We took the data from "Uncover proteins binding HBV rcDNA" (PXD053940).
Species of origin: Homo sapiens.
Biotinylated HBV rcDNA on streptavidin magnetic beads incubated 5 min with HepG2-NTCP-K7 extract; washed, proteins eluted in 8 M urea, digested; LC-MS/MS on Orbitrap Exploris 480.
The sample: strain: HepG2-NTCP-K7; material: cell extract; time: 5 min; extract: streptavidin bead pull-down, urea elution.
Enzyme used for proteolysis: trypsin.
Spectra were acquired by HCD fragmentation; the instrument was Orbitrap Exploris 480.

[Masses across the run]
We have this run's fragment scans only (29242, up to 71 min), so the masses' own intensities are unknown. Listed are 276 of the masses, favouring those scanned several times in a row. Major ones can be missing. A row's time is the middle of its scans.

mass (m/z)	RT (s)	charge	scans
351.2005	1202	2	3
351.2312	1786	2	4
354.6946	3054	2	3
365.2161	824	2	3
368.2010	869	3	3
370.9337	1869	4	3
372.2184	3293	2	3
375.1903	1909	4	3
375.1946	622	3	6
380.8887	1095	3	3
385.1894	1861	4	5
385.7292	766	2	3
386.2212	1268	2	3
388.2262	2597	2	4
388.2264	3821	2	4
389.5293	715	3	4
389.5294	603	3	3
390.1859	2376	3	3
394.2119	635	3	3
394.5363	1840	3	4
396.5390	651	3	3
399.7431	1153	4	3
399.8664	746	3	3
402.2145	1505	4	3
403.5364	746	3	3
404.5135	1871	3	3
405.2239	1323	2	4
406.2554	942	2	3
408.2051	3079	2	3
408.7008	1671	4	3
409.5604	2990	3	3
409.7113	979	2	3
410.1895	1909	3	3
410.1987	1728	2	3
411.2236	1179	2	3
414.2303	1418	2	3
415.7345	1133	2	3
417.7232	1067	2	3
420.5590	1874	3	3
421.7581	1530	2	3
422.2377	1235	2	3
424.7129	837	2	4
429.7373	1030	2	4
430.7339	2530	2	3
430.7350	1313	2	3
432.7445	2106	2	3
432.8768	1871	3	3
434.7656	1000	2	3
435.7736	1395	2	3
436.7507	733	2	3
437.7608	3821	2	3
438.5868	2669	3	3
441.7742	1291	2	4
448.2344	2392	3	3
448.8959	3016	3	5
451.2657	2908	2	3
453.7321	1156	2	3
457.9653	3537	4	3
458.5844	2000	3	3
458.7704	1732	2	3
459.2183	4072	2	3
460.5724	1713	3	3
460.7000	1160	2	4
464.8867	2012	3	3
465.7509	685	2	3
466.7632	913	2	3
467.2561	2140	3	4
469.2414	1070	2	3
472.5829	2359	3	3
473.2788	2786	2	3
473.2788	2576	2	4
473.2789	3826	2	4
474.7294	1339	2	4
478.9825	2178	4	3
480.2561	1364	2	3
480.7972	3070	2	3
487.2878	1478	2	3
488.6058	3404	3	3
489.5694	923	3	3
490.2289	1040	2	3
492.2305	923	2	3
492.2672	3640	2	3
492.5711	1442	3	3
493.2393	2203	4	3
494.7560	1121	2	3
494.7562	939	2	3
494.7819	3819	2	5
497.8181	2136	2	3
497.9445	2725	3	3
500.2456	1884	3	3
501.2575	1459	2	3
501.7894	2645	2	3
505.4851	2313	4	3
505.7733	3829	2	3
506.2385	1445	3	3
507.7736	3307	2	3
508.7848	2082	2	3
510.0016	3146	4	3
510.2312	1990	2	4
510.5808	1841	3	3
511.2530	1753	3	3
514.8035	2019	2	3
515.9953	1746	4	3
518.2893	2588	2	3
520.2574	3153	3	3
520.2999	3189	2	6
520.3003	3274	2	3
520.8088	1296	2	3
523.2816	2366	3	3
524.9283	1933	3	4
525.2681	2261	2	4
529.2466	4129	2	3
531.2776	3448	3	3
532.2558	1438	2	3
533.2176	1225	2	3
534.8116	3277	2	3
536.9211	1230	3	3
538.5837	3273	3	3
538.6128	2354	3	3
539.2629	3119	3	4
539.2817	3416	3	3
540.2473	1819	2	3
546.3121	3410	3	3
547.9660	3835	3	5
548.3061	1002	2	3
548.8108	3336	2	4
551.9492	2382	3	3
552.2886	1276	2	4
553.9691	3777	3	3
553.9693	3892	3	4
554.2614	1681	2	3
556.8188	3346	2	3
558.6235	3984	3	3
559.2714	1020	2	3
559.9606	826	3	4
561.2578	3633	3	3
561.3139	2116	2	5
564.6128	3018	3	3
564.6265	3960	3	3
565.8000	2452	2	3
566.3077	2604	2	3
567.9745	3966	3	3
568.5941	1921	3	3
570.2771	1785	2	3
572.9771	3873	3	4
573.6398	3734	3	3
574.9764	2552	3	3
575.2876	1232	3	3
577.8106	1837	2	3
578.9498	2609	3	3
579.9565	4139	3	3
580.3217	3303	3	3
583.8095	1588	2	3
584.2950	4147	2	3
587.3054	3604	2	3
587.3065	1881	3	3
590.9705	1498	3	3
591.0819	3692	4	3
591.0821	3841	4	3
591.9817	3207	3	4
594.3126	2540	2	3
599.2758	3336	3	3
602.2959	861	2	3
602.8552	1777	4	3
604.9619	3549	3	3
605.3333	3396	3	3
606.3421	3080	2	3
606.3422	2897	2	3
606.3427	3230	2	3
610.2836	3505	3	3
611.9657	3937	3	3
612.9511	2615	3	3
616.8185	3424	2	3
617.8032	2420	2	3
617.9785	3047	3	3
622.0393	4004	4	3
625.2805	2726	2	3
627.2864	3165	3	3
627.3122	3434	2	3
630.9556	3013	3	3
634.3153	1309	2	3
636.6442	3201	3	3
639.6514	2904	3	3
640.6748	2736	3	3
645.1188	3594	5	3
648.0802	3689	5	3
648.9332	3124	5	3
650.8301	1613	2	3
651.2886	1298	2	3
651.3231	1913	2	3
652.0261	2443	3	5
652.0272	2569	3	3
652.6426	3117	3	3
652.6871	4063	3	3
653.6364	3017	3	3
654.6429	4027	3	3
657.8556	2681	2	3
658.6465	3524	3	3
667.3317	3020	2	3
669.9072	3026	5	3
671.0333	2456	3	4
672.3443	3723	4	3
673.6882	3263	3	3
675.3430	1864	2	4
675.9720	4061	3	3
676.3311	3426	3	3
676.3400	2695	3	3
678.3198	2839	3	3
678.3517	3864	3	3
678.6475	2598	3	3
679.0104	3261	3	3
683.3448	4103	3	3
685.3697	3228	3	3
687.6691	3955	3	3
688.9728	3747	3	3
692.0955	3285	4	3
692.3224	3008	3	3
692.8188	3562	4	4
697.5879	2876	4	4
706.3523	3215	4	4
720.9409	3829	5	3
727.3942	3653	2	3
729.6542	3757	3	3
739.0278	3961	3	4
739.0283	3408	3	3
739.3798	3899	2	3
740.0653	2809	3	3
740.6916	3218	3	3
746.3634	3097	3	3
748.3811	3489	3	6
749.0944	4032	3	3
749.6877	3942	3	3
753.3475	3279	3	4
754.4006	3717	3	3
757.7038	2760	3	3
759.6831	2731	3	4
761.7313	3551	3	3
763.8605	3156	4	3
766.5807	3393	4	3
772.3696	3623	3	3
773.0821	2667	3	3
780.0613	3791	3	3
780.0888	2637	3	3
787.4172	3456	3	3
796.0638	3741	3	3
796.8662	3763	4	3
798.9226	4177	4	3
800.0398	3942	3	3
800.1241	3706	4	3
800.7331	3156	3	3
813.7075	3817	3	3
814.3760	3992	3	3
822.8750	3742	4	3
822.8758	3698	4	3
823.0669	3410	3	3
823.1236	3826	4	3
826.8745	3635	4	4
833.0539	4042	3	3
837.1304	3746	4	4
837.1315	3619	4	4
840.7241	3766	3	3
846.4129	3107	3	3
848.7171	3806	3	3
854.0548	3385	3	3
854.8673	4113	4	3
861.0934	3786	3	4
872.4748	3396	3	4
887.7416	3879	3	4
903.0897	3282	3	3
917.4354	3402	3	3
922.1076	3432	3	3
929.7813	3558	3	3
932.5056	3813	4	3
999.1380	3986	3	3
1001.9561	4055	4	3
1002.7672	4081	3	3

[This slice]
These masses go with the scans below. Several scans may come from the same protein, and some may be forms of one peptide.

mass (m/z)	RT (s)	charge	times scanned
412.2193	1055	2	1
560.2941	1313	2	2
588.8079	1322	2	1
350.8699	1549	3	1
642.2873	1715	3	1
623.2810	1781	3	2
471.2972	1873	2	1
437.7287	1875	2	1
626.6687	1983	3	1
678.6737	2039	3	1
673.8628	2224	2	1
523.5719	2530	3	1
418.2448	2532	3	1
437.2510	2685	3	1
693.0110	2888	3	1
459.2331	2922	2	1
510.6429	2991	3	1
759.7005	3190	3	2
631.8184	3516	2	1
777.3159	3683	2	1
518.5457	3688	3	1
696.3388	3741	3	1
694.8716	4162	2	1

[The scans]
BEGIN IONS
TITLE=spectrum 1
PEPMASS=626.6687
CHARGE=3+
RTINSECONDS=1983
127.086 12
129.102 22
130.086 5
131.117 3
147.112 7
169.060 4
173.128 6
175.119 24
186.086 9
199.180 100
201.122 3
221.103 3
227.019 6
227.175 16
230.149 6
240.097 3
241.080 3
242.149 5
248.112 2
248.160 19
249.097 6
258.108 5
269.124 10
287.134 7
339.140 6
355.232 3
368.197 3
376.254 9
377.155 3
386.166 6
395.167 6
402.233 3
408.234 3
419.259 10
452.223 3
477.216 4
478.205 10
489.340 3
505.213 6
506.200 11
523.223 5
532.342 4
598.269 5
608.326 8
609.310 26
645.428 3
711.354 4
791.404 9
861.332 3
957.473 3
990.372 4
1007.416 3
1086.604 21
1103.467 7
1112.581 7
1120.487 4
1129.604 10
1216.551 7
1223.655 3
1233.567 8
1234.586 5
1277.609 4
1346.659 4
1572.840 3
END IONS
Top hit: LIQEQHPEEELIK(carb)TK
ID confidence: 90%
Source protein: Spectrin alpha chain, non-erythrocytic 1 (SPTAN1, Q13813)
Peaks accounted for: y1-H2O 129.102 | y1-NH3 130.086 | y1 147.112 | a2 199.180 | b2 227.175 | y2-H2O 230.149 | QE-H2O internal 240.097 | IQ internal 242.149 | y2 248.160 | QE internal 258.108 | b3 355.232 | EQH-H2O internal 377.155 | QEQ internal 386.166 | EQH internal 395.167 | y3-NH3 402.233 | y3 419.259 | QEQH internal 523.223 | y4 532.342 | PEEEL internal 598.269 | y5 645.428 | PEEELI internal 711.354 | b8-H2O 957.473 | y9-NH3 1112.581 | y9 1129.604 | b10-NH3 1216.551 | b10 1233.567 | b11 1346.659

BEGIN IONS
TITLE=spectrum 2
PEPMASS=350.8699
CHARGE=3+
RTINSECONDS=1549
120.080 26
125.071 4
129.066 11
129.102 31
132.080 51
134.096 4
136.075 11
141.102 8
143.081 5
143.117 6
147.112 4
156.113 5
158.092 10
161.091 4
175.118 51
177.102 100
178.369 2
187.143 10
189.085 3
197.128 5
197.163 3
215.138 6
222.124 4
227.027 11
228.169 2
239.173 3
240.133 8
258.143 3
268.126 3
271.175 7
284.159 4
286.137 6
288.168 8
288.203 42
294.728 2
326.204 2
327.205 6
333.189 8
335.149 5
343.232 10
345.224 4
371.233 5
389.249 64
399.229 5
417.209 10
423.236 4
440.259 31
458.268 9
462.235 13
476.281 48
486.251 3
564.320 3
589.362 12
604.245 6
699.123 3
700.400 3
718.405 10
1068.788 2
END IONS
Top hit: (cam)-FKELSTLR
ID confidence: 70%
Source protein: Spectrin alpha chain, non-erythrocytic 1 (SPTAN1, Q13813), if the peptide is right
Peaks accounted for: Imm-F 120.080 | y1-NH3 158.092 | ST-CO internal 161.091 | y1 175.118 | a1 177.102 | TL-CO internal 187.143 | ST internal 189.085 | y5³⁺ 197.128 | TL internal 215.138 | KE-H2O internal 240.133 | KE internal 258.143 | y2-NH3 271.175 | b4²⁺ 288.168 | y2 288.203 | b2 333.189 | y3-H2O 371.233 | y3 389.249 | y4-H2O 458.268 | b3 462.235 | y4 476.281 | y5 589.362 | y6-H2O 700.400 | y6 718.405

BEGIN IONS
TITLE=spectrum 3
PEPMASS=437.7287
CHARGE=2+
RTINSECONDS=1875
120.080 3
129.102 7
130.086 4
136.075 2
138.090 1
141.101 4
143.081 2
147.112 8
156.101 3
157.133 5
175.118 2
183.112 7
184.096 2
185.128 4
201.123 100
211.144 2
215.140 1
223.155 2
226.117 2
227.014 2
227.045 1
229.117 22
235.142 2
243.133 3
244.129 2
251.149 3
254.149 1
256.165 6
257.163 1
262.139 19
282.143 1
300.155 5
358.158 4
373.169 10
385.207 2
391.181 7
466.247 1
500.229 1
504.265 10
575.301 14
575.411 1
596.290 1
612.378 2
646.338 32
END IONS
Top hit: DLAALEDK
ID confidence: 99%
Source protein: Spectrin alpha chain, non-erythrocytic 1 (SPTAN1, Q13813)
Peaks accounted for: y1-H2O 129.102 | y1-NH3 130.086 | AA internal 143.081 | y1 147.112 | LA-CO internal 157.133 | LA internal 185.128 | a2 201.123 | LE-CO internal 215.140 | b2 229.117 | LE internal 243.133 | y2-H2O 244.129 | LAA internal 256.165 | y2 262.139 | b3-H2O 282.143 | b3 300.155 | LED internal 358.158 | y3-H2O 373.169 | AALE internal 385.207 | y3 391.181 | y4 504.265 | y5 575.301 | y6 646.338

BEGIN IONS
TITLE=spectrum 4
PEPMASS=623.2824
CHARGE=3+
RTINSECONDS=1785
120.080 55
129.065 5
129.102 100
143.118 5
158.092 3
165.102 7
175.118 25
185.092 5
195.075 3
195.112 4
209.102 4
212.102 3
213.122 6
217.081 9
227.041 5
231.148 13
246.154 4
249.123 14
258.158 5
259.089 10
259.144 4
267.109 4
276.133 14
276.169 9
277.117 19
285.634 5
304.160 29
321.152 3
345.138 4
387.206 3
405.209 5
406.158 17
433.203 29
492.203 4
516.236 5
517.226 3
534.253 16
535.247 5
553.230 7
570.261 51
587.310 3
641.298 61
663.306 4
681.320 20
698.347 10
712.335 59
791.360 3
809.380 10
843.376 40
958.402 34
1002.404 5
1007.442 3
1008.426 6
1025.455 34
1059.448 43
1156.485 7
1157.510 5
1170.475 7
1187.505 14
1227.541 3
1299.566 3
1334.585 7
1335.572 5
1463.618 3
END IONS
Top hit: KFEEFQTDMAAHEER
ID confidence: 99%
Source protein: Spectrin alpha chain, non-erythrocytic 1 (SPTAN1, Q13813)
Peaks accounted for: Imm-F 120.080 | y1-NH3 158.092 | y1 175.118 | AH internal 209.102 | TD internal 217.081 | FE-CO internal 249.123 | b2-H2O 258.158 | EE internal 259.089 | b2-NH3 259.144 | HE internal 267.109 | FQ internal 276.133 | b2 276.169 | FE internal 277.117 | y4²⁺ 285.634 | y2 304.160 | y5²⁺ 321.152 | QTD internal 345.138 | b3-H2O 387.206 | b3 405.209 | FEE internal 406.158 | y3 433.203 | FQTD internal 492.203 | b4-NH3 517.226 | b4 534.253 | y4-NH3 553.230 | y4 570.261 | y5 641.298 | b5-H2O 663.306 | b5 681.320 | y6 712.335 | b6 809.380 | y7 843.376 | y8 958.402 | b8-H2O 1007.442 | b8-NH3 1008.426 | b8 1025.455 | y9 1059.448 | b9 1156.485 | y10-NH3 1170.475 | y10 1187.505 | b10 1227.541 | y11 1334.585 | y12 1463.618

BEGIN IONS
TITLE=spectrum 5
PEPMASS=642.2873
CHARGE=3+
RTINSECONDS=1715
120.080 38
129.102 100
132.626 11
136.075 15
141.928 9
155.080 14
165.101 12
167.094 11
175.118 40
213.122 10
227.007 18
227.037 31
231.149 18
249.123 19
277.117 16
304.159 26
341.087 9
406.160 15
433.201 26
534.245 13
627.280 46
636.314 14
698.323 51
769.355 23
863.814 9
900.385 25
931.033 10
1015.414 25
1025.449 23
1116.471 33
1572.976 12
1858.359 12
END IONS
Relative to scan 4, this peptide measures about 57.01 Da heavier. Recurring here: scan 4's b4, b8, y1, y2 and y3. Moved by the same mass: scan 4's y4 to 627.280, y5 to 698.323, y6 to 769.355, y7 to 900.385, y8 to 1015.414.
Top hit: KFEEFQTDMAAH(cam)EER
ID confidence: 75%
Source protein: Spectrin alpha chain, non-erythrocytic 1 (SPTAN1, Q13813), if the peptide is right
Peaks accounted for: Imm-F 120.080 | y1 175.118 | FE-CO internal 249.123 | FE internal 277.117 | y2 304.159 | FEE internal 406.160 | y3 433.201 | b4 534.245 | y4 627.280 | y5 698.323 | y6 769.355 | y7 900.385 | y8 1015.414 | b8 1025.449 | y9 1116.471

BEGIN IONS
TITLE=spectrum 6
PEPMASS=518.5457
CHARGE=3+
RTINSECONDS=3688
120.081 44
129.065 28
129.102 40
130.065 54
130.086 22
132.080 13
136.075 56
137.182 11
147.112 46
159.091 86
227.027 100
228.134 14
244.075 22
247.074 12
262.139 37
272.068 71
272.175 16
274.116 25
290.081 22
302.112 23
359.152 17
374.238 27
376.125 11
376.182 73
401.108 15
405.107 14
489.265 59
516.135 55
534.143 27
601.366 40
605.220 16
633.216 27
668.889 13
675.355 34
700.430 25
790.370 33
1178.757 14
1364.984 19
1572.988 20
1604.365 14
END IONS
Top hit: EC(cam)EDVMDWINDK
ID confidence: 99%
Source protein: Spectrin alpha chain, non-erythrocytic 1 (SPTAN1, Q13813)
Peaks accounted for: y1-H2O 129.102 | y1-NH3 130.086 | y1 147.112 | Imm-W 159.091 | IN internal 228.134 | MD internal 247.074 | y2 262.139 | b2-H2O 272.068 | DW-CO internal 274.116 | b2 290.081 | DW internal 302.112 | y3-NH3 359.152 | y3 376.182 | b3-H2O 401.108 | C(cam)ED internal 405.107 | y4 489.265 | b4-H2O 516.135 | b4 534.143 | a5 605.220 | b5 633.216 | y6 790.370

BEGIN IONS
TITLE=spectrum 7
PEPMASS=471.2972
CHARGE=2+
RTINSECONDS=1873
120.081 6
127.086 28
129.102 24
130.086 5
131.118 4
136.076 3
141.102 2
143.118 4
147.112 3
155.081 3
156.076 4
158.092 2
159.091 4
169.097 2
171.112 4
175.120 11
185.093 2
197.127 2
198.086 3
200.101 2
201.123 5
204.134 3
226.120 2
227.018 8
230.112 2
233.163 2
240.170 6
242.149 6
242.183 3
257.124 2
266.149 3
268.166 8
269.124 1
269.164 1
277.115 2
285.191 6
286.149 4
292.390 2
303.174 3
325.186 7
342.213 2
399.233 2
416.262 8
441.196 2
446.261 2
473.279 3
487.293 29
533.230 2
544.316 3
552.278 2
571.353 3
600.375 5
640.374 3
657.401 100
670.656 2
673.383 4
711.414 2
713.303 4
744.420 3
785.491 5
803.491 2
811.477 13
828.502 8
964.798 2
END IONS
Top hit: LK(carb)GLALQR
ID confidence: 80%
Other candidates: (carb)-LKGLALQR - 5%
Localization is not certain.
Source protein: Spectrin alpha chain, non-erythrocytic 1 (SPTAN1, Q13813)
Peaks accounted for, assuming the first: GL-CO internal 143.118 | y1-NH3 158.092 | GL internal 171.112 | y1 175.120 | LQ internal 242.149 | b2-NH3 268.166 | b2 285.191 | y2-NH3 286.149 | y2 303.174 | b3-NH3 325.186 | b3 342.213 | y3-NH3 399.233 | y3 416.262 | y4 487.293 | y5 600.375 | y6-NH3 640.374 | y6 657.401 | y7-NH3 811.477 | y7 828.502

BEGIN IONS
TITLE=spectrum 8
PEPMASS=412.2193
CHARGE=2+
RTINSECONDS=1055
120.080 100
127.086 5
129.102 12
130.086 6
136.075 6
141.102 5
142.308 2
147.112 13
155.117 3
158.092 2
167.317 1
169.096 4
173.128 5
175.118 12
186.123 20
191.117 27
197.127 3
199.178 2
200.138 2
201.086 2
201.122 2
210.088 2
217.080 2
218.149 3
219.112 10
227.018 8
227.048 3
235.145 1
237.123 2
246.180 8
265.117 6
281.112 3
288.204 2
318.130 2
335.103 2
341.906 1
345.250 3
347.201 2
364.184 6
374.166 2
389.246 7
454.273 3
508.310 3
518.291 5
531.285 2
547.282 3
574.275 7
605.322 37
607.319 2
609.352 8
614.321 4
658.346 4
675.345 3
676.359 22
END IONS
Top hit: FASETIR
ID confidence: 99%
Source protein: Spectrin alpha chain, non-erythrocytic 1 (SPTAN1, Q13813)
Peaks accounted for: Imm-F 120.080 | y1-NH3 158.092 | y1 175.118 | a2 191.117 | SE internal 217.080 | b2 219.112 | y2 288.204 | SET internal 318.130 | y3 389.246 | y4 518.291 | y5 605.322 | y6-H2O 658.346 | y6 676.359

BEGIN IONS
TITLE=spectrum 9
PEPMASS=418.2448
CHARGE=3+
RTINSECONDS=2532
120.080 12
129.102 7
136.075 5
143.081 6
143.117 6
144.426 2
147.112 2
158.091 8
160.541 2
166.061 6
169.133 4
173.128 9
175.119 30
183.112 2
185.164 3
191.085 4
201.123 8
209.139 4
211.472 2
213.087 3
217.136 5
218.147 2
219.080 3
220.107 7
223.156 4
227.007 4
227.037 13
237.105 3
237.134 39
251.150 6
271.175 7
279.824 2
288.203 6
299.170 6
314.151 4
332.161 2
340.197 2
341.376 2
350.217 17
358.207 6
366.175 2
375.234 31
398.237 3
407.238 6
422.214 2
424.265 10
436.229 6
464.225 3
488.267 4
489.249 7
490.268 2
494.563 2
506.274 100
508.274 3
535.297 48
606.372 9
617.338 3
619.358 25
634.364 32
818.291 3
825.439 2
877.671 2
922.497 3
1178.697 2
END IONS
Top hit: VHIGQVIMSIR
ID confidence: 99%
Source protein: Large ribosomal subunit protein uL16 (RPL10, P27635) (or a close relative)
Peaks accounted for: y1-NH3 158.091 | SI-CO internal 173.128 | y1 175.119 | SI-H2O internal 183.112 | MS-CO internal 191.085 | SI internal 201.123 | a2 209.139 | MS internal 219.080 | HI-CO internal 223.156 | b2 237.134 | HI internal 251.150 | y2-NH3 271.175 | y2 288.203 | IGQ internal 299.170 | IMS-H2O internal 314.151 | IMS internal 332.161 | b3 350.217 | y3-NH3 358.207 | y3 375.234 | IGQV internal 398.237 | b4 407.238 | HIGQ internal 436.229 | y4-H2O 488.267 | y4-NH3 489.249 | y4 506.274 | b5 535.297 | a6 606.372 | b6-NH3 617.338 | y5 619.358 | b6 634.364

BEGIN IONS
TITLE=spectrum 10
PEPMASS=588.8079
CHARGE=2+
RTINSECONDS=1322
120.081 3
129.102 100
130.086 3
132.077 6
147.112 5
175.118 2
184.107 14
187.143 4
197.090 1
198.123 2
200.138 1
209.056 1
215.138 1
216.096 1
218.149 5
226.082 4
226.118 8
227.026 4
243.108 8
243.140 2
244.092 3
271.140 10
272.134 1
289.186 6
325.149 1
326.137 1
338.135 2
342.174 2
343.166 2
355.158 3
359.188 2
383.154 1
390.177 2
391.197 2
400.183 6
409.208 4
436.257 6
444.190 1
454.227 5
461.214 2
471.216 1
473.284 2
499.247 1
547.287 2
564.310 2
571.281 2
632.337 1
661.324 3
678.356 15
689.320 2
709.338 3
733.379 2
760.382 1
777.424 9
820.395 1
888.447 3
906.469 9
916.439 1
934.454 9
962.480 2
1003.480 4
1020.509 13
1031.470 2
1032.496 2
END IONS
Top hit: (cam)-VNEVNQFAAK
ID confidence: 85%
Source protein: Spectrin alpha chain, non-erythrocytic 1 (SPTAN1, Q13813)
Peaks accounted for: Imm-F 120.081 | a1 129.102 | y1-NH3 130.086 | y1 147.112 | y2-H2O 200.138 | NE-CO internal 216.096 | y2 218.149 | NE-H2O internal 226.082 | NQ internal 243.108 | NE internal 244.092 | b2 271.140 | y3 289.186 | VNQ internal 342.174 | b3-NH3 383.154 | NQF internal 390.177 | b3 400.183 | y4 436.257 | NQFA internal 461.214 | EVNQ internal 471.216 | b4 499.247 | y5-NH3 547.287 | y5 564.310 | y6-NH3 661.324 | y6 678.356 | y7 777.424 | y8-H2O 888.447 | y8 906.469 | y9-NH3 1003.480 | y9 1020.509

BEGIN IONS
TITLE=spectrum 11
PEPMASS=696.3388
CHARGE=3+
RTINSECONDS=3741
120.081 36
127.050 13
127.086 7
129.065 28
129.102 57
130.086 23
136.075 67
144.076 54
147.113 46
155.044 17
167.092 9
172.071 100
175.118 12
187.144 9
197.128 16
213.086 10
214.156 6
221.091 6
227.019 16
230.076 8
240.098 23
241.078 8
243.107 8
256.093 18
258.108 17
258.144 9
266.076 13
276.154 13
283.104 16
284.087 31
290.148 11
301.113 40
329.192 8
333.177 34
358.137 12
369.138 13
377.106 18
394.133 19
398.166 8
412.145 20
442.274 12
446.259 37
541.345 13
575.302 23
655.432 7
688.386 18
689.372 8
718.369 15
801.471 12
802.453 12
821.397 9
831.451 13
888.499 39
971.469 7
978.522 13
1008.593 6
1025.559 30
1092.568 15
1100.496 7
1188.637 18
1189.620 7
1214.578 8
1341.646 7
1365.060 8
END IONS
Top hit: (carb)-QEQIDNQYHSLLELGEK
ID confidence: 75%
Source protein: a variant or close relative of Spectrin alpha chain, non-erythrocytic 1 (SPTAN1, Q13813), if the peptide is right
Peaks accounted for: y1-H2O 129.102 | y1-NH3 130.086 | Imm-Y 136.075 | a1 144.076 | y1 147.113 | y3²⁺ 167.092 | b1 172.071 | DN internal 230.076 | EQ-H2O internal 240.098 | NQ internal 243.107 | EQ internal 258.108 | y2-H2O 258.144 | y2 276.154 | b2-H2O 283.104 | b2-NH3 284.087 | b2 301.113 | y3 333.177 | DNQ internal 358.137 | b3-NH3 412.145 | y4 446.259 | y5 575.302 | y6 688.386 | y7 801.471 | y14-NH3²⁺ 821.397 | y8 888.499 | y9 1025.559

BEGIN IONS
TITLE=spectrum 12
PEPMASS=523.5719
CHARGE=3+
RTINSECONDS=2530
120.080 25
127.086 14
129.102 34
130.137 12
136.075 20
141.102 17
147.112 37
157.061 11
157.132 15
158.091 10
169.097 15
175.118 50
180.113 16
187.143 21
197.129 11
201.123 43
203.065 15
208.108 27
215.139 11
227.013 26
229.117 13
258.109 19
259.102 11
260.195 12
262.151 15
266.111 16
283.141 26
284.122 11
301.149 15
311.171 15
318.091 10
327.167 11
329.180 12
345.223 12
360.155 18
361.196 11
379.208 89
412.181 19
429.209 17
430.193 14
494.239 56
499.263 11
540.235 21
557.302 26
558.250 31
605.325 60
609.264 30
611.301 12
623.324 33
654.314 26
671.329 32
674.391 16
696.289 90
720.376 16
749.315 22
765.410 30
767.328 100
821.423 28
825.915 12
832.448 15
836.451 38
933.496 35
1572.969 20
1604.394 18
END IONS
Top hit: (carb)-EKEQLMASDDFGR
ID confidence: 75%
Other candidates: EK(carb)EQLMASDDFGR - 15%
Localization is not certain.
Source protein: Spectrin alpha chain, non-erythrocytic 1 (SPTAN1, Q13813)
Peaks accounted for, assuming the first: Imm-F 120.080 | y1-NH3 158.091 | y1 175.118 | SD internal 203.065 | EQ internal 258.109 | b2-H2O 283.141 | b2-NH3 284.122 | b2 301.149 | SDD internal 318.091 | b5-H2O²⁺ 327.167 | y3-H2O 361.196 | y3 379.208 | b3-H2O 412.181 | b3 430.193 | y4 494.239 | b4-H2O 540.235 | b4 558.250 | y5 609.264 | b5-NH3 654.314 | b5 671.329 | y6 696.289 | y7-H2O 749.315 | y7 767.328

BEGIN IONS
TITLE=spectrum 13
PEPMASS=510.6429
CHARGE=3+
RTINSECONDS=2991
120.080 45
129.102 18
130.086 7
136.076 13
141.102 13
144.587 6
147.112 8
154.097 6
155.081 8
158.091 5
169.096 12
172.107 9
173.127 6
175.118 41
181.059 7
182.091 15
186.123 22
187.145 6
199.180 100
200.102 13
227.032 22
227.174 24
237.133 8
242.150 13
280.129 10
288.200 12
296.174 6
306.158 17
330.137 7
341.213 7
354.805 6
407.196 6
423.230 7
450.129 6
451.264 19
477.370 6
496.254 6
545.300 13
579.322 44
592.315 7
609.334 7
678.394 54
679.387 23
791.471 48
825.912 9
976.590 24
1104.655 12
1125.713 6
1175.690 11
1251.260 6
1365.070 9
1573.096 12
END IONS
Top hit: LLQAQK(cam)LVQYLR
ID confidence: 90%
Source protein: Spectrin alpha chain, non-erythrocytic 1 (SPTAN1, Q13813)
Peaks accounted for: Imm-Y 136.076 | y1-NH3 158.091 | QA-CO internal 172.107 | y1 175.118 | a2 199.180 | QA internal 200.102 | b2 227.174 | LQ internal 242.150 | y2 288.200 | y3 451.264 | y4 579.322 | y5 678.394 | y6 791.471 | y7 976.590 | y8 1104.655 | y9 1175.690

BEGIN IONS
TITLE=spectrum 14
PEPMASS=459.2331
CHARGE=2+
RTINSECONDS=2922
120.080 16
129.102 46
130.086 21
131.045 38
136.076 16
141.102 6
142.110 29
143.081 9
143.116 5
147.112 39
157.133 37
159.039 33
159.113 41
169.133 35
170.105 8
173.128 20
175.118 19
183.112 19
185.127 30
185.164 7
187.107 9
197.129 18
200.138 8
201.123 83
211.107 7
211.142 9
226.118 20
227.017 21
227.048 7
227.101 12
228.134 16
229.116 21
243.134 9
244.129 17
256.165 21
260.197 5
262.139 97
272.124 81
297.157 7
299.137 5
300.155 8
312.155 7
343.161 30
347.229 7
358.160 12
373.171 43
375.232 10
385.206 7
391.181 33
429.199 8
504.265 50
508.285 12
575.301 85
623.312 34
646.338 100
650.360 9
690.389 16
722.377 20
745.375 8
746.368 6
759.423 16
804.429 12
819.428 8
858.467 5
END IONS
Compared with scan 3, the neutral mass is about 43.01 Da heavier. Recurring here: that scan's y1, y2, y3, y4, y5 and y6. Moved by the same mass: that scan's b2 to 272.124, b3 to 343.161.
Top hit: (carb)-DLAALEDK
ID confidence: 90%
Source protein: Spectrin alpha chain, non-erythrocytic 1 (SPTAN1, Q13813)
Peaks accounted for: y1-H2O 129.102 | y1-NH3 130.086 | a1 131.045 | AA internal 143.081 | y1 147.112 | LA-CO internal 157.133 | b1 159.039 | LA internal 185.127 | LE internal 243.134 | a2 244.129 | LAA internal 256.165 | y2 262.139 | b2 272.124 | b3 343.161 | LED internal 358.160 | y3-H2O 373.171 | AALE internal 385.206 | y3 391.181 | ALED internal 429.199 | y4 504.265 | y5 575.301 | y6 646.338 | y7 759.423

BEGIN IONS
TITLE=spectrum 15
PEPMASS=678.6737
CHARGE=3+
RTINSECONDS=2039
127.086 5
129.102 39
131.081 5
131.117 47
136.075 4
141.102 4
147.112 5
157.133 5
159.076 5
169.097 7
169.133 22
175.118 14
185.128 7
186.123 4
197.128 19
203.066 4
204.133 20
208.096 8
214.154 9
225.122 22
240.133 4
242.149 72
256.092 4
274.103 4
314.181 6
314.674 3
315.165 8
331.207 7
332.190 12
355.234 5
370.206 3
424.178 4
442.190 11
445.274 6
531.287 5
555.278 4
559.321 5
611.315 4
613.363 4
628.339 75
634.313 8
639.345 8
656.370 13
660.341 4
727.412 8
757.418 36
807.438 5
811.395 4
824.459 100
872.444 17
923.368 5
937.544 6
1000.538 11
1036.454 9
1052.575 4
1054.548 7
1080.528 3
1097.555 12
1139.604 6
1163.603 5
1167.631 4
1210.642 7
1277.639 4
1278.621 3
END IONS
Top hit: LQIASDENYKDPTNLQGK
ID confidence: 98%
Source protein: Spectrin alpha chain, non-erythrocytic 1 (SPTAN1, Q13813)
Peaks accounted for: y1-H2O 129.102 | AS-CO internal 131.081 | Imm-Y 136.075 | y1 147.112 | IA-CO internal 157.133 | AS internal 159.076 | IA internal 185.128 | y2-H2O 186.123 | SD internal 203.066 | y2 204.133 | a2 214.154 | b2-NH3 225.122 | b2 242.149 | ASD-H2O internal 256.092 | ASD internal 274.103 | y3-H2O 314.181 | y3-NH3 315.165 | y3 332.190 | b3 355.234 | y7-H2O²⁺ 370.206 | y4 445.274 | y5 559.321 | PTNLQG internal 611.315 | y7 757.418 | y8 872.444 | y9 1000.538 | y10 1163.603 | y11 1277.639

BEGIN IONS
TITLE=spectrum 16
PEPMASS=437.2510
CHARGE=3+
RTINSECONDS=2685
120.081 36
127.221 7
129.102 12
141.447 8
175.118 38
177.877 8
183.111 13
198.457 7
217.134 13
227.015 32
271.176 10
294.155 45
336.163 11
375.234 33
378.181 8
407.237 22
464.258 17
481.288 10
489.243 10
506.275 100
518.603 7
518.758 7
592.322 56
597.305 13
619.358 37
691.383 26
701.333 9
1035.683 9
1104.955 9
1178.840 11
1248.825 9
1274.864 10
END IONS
Compared with scan 9, this peptide measures about 57.02 Da heavier. The peaks in common include that scan's y1, y3, y4 and y5. Moved by the same mass: that scan's b2 to 294.155, b3 to 407.237, b4 to 464.258, b5 to 592.322, b6 to 691.383.
Top hit: (cam)-VHIGQVIMSIR
ID confidence: 65%
Other candidates: VH(cam)IGQVIMSIR - 10%
Localization is not certain.
Source protein: Large ribosomal subunit protein uL16 (RPL10, P27635) (or a close relative), if the peptide is right
Peaks accounted for, assuming the first: a1 129.102 | y1 175.118 | y2-NH3 271.176 | b2 294.155 | y3 375.234 | b3 407.237 | b4 464.258 | y4-NH3 489.243 | y4 506.275 | b5 592.322 | y5 619.358 | b6 691.383

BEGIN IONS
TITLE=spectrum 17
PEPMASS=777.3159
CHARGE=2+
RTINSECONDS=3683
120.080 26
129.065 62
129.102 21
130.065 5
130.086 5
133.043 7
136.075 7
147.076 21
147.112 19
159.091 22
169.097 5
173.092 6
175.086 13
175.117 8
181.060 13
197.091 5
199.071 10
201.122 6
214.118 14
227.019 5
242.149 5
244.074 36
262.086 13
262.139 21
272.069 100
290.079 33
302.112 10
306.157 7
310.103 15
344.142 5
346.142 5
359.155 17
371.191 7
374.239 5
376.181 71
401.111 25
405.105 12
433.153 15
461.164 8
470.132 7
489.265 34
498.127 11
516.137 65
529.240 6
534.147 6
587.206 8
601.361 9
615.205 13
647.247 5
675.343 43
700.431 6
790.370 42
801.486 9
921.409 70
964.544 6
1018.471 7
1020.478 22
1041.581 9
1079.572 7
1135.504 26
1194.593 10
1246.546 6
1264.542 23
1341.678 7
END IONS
The same neutral mass as scan 6, at another charge and at about the same time. Recurring here: scan 6's b2, b4, y1, y2, y3, y4 and y6.
Top hit: EC(cam)EDVMDWINDK
ID confidence: 99%
Source protein: Spectrin alpha chain, non-erythrocytic 1 (SPTAN1, Q13813)
Peaks accounted for: y1-H2O 129.102 | y1-NH3 130.086 | Imm-C(cam) 133.043 | y1 147.112 | Imm-W 159.091 | a2 262.086 | y2 262.139 | b2-H2O 272.069 | b2 290.079 | DW internal 302.112 | EDV internal 344.142 | DVM internal 346.142 | y3-NH3 359.155 | y3 376.181 | b3-H2O 401.111 | C(cam)ED internal 405.105 | MDW internal 433.153 | y4 489.265 | b4-H2O 516.137 | DWIN internal 529.240 | b4 534.147 | b5-H2O 615.205 | y5 675.343 | y6 790.370 | y7 921.409 | y8 1020.478 | y9 1135.504 | y10-H2O 1246.546 | y10 1264.542
Apparently also in the isolation window: VNFDDYTVNLGGLK/2 at m/z 777.89, with b2 214.118 | y4 374.239 | y6 601.361 | y7 700.431 | y9 964.544 | y10 1079.572 | y11 1194.593

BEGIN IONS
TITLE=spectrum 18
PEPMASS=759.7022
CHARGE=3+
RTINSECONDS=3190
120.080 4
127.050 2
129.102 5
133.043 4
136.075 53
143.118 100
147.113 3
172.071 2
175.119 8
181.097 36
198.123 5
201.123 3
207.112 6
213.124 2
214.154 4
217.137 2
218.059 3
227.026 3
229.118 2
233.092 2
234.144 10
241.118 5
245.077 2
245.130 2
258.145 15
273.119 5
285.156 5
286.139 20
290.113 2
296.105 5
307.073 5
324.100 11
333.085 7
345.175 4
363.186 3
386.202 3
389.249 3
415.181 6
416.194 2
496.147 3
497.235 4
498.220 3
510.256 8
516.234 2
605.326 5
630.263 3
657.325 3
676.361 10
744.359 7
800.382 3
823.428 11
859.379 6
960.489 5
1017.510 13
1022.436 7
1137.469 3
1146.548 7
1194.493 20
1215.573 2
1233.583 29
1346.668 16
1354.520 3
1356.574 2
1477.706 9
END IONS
Against scan 8, this peptide measures about 1453.66 Da heavier. Shared peaks include that scan's y1, y3, y5 and y6.
Top hit: (cam)-LDETGNLMISEGHFASETIR
ID confidence: 70%
Source protein: Spectrin alpha chain, non-erythrocytic 1 (SPTAN1, Q13813), if the peptide is right
Peaks accounted for: Imm-F 120.080 | a1 143.118 | GN internal 172.071 | y1 175.119 | IS internal 201.123 | LM-CO internal 217.137 | DE internal 245.077 | LM internal 245.130 | a2 258.145 | TGN internal 273.119 | GNL internal 285.156 | b2 286.139 | TGNL internal 386.202 | y3 389.249 | b3 415.181 | GNLM internal 416.194 | b4-H2O 498.220 | b4 516.234 | y5 605.326 | y6 676.361 | b7 800.382 | y7 823.428 | y8 960.489 | y9 1017.510 | y10 1146.548 | y11-H2O 1215.573 | y11 1233.583 | y12 1346.668 | y13 1477.706

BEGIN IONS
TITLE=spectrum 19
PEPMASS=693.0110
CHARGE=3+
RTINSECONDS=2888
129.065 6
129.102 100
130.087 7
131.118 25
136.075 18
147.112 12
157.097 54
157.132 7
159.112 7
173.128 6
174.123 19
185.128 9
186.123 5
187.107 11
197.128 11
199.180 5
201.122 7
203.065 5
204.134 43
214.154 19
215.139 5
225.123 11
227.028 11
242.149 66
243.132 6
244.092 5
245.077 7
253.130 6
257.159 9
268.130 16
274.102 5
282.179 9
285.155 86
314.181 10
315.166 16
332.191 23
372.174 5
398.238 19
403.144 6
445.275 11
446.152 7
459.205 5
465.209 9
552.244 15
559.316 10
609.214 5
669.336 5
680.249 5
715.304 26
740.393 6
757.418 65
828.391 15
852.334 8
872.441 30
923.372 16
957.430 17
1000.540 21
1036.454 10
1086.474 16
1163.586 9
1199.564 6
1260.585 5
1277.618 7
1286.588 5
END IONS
Relative to scan 15, this peptide measures about 43.01 Da heavier. Shared peaks include scan 15's y1, y2, y3, y4, y5, y7, y8 and y9. Moved by the same mass: that scan's b2 to 285.155, b3 to 398.238.
Top hit: (carb)-LQIASDENYKDPTNLQGK
ID confidence: 90%
Source protein: Spectrin alpha chain, non-erythrocytic 1 (SPTAN1, Q13813)
Peaks accounted for: a1 129.102 | y1-NH3 130.087 | Imm-Y 136.075 | y1 147.112 | b1 157.097 | IA-CO internal 157.132 | IA internal 185.128 | y2-H2O 186.123 | y2-NH3 187.107 | SD internal 203.065 | y2 204.134 | QI-CO internal 214.154 | QI internal 242.149 | EN internal 244.092 | DE internal 245.077 | a2 257.159 | b2-NH3 268.130 | ASD internal 274.102 | b2 285.155 | y3-H2O 314.181 | y3-NH3 315.166 | y3 332.191 | b3 398.238 | ASDE internal 403.144 | y4 445.275 | SDEN internal 446.152 | y5 559.316 | y7-NH3 740.393 | y7 757.418 | y8 872.441 | y9 1000.540

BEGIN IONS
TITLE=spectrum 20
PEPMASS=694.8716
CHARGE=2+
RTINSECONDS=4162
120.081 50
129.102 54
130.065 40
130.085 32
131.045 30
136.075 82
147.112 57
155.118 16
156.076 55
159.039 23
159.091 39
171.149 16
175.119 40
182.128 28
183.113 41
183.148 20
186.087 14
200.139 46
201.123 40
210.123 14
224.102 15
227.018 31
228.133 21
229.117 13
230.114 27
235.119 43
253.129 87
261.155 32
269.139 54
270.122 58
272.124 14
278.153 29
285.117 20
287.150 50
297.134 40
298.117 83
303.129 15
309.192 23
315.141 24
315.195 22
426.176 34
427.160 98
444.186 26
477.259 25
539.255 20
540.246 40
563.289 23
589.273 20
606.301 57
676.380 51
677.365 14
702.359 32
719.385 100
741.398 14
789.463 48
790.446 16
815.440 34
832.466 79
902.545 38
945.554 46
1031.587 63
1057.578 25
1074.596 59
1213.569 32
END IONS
Top hit: QWELLLEK(carb)MR
ID confidence: 90%
Source protein: Spectrin alpha chain, non-erythrocytic 1 (SPTAN1, Q13813)
Peaks accounted for: Imm-W 159.091 | y1 175.119 | a2 287.150 | b2-H2O 297.134 | b2-NH3 298.117 | b2 315.141 | b3-H2O 426.176 | b3-NH3 427.160 | b3 444.186 | y3 477.259 | b4-H2O 539.255 | b4-NH3 540.246 | y4-NH3 589.273 | y4 606.301 | y5-NH3 702.359 | y5 719.385 | y6-NH3 815.440 | y6 832.466 | y7 945.554 | y8-NH3 1057.578 | y8 1074.596

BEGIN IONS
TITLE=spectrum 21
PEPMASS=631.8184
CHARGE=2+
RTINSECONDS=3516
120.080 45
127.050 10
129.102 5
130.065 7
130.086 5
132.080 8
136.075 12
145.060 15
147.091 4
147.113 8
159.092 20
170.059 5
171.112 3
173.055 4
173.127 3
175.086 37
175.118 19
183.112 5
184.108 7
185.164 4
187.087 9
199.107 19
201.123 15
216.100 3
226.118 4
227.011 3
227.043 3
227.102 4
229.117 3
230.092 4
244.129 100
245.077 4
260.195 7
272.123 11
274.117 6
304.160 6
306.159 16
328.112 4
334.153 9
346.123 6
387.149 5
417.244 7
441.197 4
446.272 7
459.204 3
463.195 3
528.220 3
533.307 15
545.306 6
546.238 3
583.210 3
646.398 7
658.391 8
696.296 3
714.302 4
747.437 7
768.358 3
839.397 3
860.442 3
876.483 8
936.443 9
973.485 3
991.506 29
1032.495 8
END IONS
Top hit: (cam)-DVDETISWIK
ID confidence: 85%
Source protein: Spectrin alpha chain, non-erythrocytic 1 (SPTAN1, Q13813)
Peaks accounted for: y1-H2O 129.102 | y1-NH3 130.086 | a1 145.060 | y1 147.113 | Imm-W 159.092 | b1 173.055 | IS-CO internal 173.127 | IS-H2O internal 183.112 | IS internal 201.123 | a2 244.129 | DE internal 245.077 | y2 260.195 | b2 272.123 | SW internal 274.117 | DET-H2O internal 328.112 | DET internal 346.123 | b3 387.149 | y3 446.272 | DETI internal 459.204 | y4 533.307 | y6 747.437 | y7 876.483 | y8 991.506

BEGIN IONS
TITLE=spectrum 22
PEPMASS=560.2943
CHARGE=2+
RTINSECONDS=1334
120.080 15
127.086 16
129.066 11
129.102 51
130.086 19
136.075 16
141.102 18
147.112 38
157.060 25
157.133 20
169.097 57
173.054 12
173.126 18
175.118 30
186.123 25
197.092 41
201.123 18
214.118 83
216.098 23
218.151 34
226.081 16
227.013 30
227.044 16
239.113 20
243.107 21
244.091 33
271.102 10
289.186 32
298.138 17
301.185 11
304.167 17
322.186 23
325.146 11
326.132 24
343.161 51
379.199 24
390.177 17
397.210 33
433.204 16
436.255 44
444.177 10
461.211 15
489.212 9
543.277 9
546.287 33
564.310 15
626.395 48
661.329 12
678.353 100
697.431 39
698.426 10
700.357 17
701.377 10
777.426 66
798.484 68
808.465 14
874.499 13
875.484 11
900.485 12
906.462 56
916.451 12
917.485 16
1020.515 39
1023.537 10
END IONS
Compared with scan 10, the neutral mass is about 57.03 Da lighter. Recurring here: scan 10's y2, y3, y4, y5, y6, y7, y8 and y9. Shifted by that mass: scan 10's b2 to 214.118, b3 to 343.161.
Top hit: VNEVNQFAAK
ID confidence: 99%
Source protein: Spectrin alpha chain, non-erythrocytic 1 (SPTAN1, Q13813)
Peaks accounted for: Imm-F 120.080 | y1-H2O 129.102 | y1-NH3 130.086 | y1 147.112 | a2 186.123 | b2-NH3 197.092 | y2-NH3 201.123 | b2 214.118 | NE-CO internal 216.098 | y2 218.151 | NE-H2O internal 226.081 | NQ internal 243.107 | NE internal 244.091 | y3 289.186 | b3-H2O 325.146 | b3-NH3 326.132 | b3 343.161 | NQF internal 390.177 | y4 436.255 | NQFA internal 461.211 | y5 564.310 | y6-NH3 661.329 | y6 678.353 | y7 777.426 | y8 906.462 | y9 1020.515

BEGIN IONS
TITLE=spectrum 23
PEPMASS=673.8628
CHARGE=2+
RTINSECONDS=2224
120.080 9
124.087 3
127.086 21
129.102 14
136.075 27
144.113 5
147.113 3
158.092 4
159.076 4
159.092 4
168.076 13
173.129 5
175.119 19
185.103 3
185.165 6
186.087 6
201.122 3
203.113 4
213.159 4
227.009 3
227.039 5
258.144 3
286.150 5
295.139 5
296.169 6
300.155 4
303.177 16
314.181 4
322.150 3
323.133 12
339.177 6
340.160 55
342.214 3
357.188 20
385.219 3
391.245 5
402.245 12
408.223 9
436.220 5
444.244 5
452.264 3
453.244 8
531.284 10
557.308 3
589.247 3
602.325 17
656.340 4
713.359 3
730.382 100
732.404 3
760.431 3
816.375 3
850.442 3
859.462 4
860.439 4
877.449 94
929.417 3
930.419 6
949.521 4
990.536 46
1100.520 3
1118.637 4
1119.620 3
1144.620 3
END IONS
Top hit: QGK(carb)LFGAAEVQR
ID confidence: 90%
Source protein: Spectrin alpha chain, non-erythrocytic 1 (SPTAN1, Q13813)
Peaks accounted for: Imm-F 120.080 | a2 158.092 | b2-H2O 168.076 | y1 175.119 | b2 186.087 | y2-NH3 286.150 | AEV internal 300.155 | y2 303.177 | b3-H2O 339.177 | b3-NH3 340.160 | GK(carb)L internal 342.214 | b3 357.188 | y3-NH3 385.219 | y3 402.245 | b4-H2O 452.264 | b4-NH3 453.244 | y4 531.284 | y5 602.325 | y7-NH3 713.359 | y7 730.382 | y8 877.449 | y9 990.536

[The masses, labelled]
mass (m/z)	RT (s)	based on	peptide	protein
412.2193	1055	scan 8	FASETIR	SPTAN1
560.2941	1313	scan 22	VNEVNQFAAK	SPTAN1
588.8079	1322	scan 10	(cam)-VNEVNQFAAK	SPTAN1
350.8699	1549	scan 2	(cam)-FKELSTLR (uncertain)	SPTAN1, if the peptide is right
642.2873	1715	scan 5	KFEEFQTDMAAH(cam)EER (uncertain)	SPTAN1, if the peptide is right
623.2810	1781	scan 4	KFEEFQTDMAAHEER	SPTAN1
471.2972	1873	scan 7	LK(carb)GLALQR (site uncertain)	SPTAN1
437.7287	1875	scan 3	DLAALEDK	SPTAN1
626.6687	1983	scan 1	LIQEQHPEEELIK(carb)TK	SPTAN1
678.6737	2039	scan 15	LQIASDENYKDPTNLQGK	SPTAN1
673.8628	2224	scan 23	QGK(carb)LFGAAEVQR	SPTAN1
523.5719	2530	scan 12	(carb)-EKEQLMASDDFGR (site uncertain)	SPTAN1
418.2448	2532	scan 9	VHIGQVIMSIR	RPL10 (or a close relative)
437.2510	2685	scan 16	(cam)-VHIGQVIMSIR (uncertain)	RPL10 (or a close relative), if the peptide is right
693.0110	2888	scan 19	(carb)-LQIASDENYKDPTNLQGK	SPTAN1
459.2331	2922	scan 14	(carb)-DLAALEDK	SPTAN1
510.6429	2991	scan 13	LLQAQK(cam)LVQYLR	SPTAN1
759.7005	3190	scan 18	(cam)-LDETGNLMISEGHFASETIR (uncertain)	SPTAN1, if the peptide is right
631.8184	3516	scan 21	(cam)-DVDETISWIK	SPTAN1
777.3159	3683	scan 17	EC(cam)EDVMDWINDK	SPTAN1
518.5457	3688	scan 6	EC(cam)EDVMDWINDK	SPTAN1
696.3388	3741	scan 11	(carb)-QEQIDNQYHSLLELGEK (uncertain)	a variant or close relative of SPTAN1, if the peptide is right
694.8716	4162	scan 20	QWELLLEK(carb)MR	SPTAN1

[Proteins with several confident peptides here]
- Scans 1, 3, 4, 6, 7, 8, 10, 12, 13, 14, 15, 17, 19, 20, 21, 22 and 23: 13 peptides of Spectrin alpha chain, non-erythrocytic 1 (SPTAN1, Q13813). These scans cover residues 64-81, 115-121, 130-139, 145-168, 190-229, 240-259, 263-285 and 303-310 of its 2472 residues. Scans 2, 5, 11 and 18 may belong here too.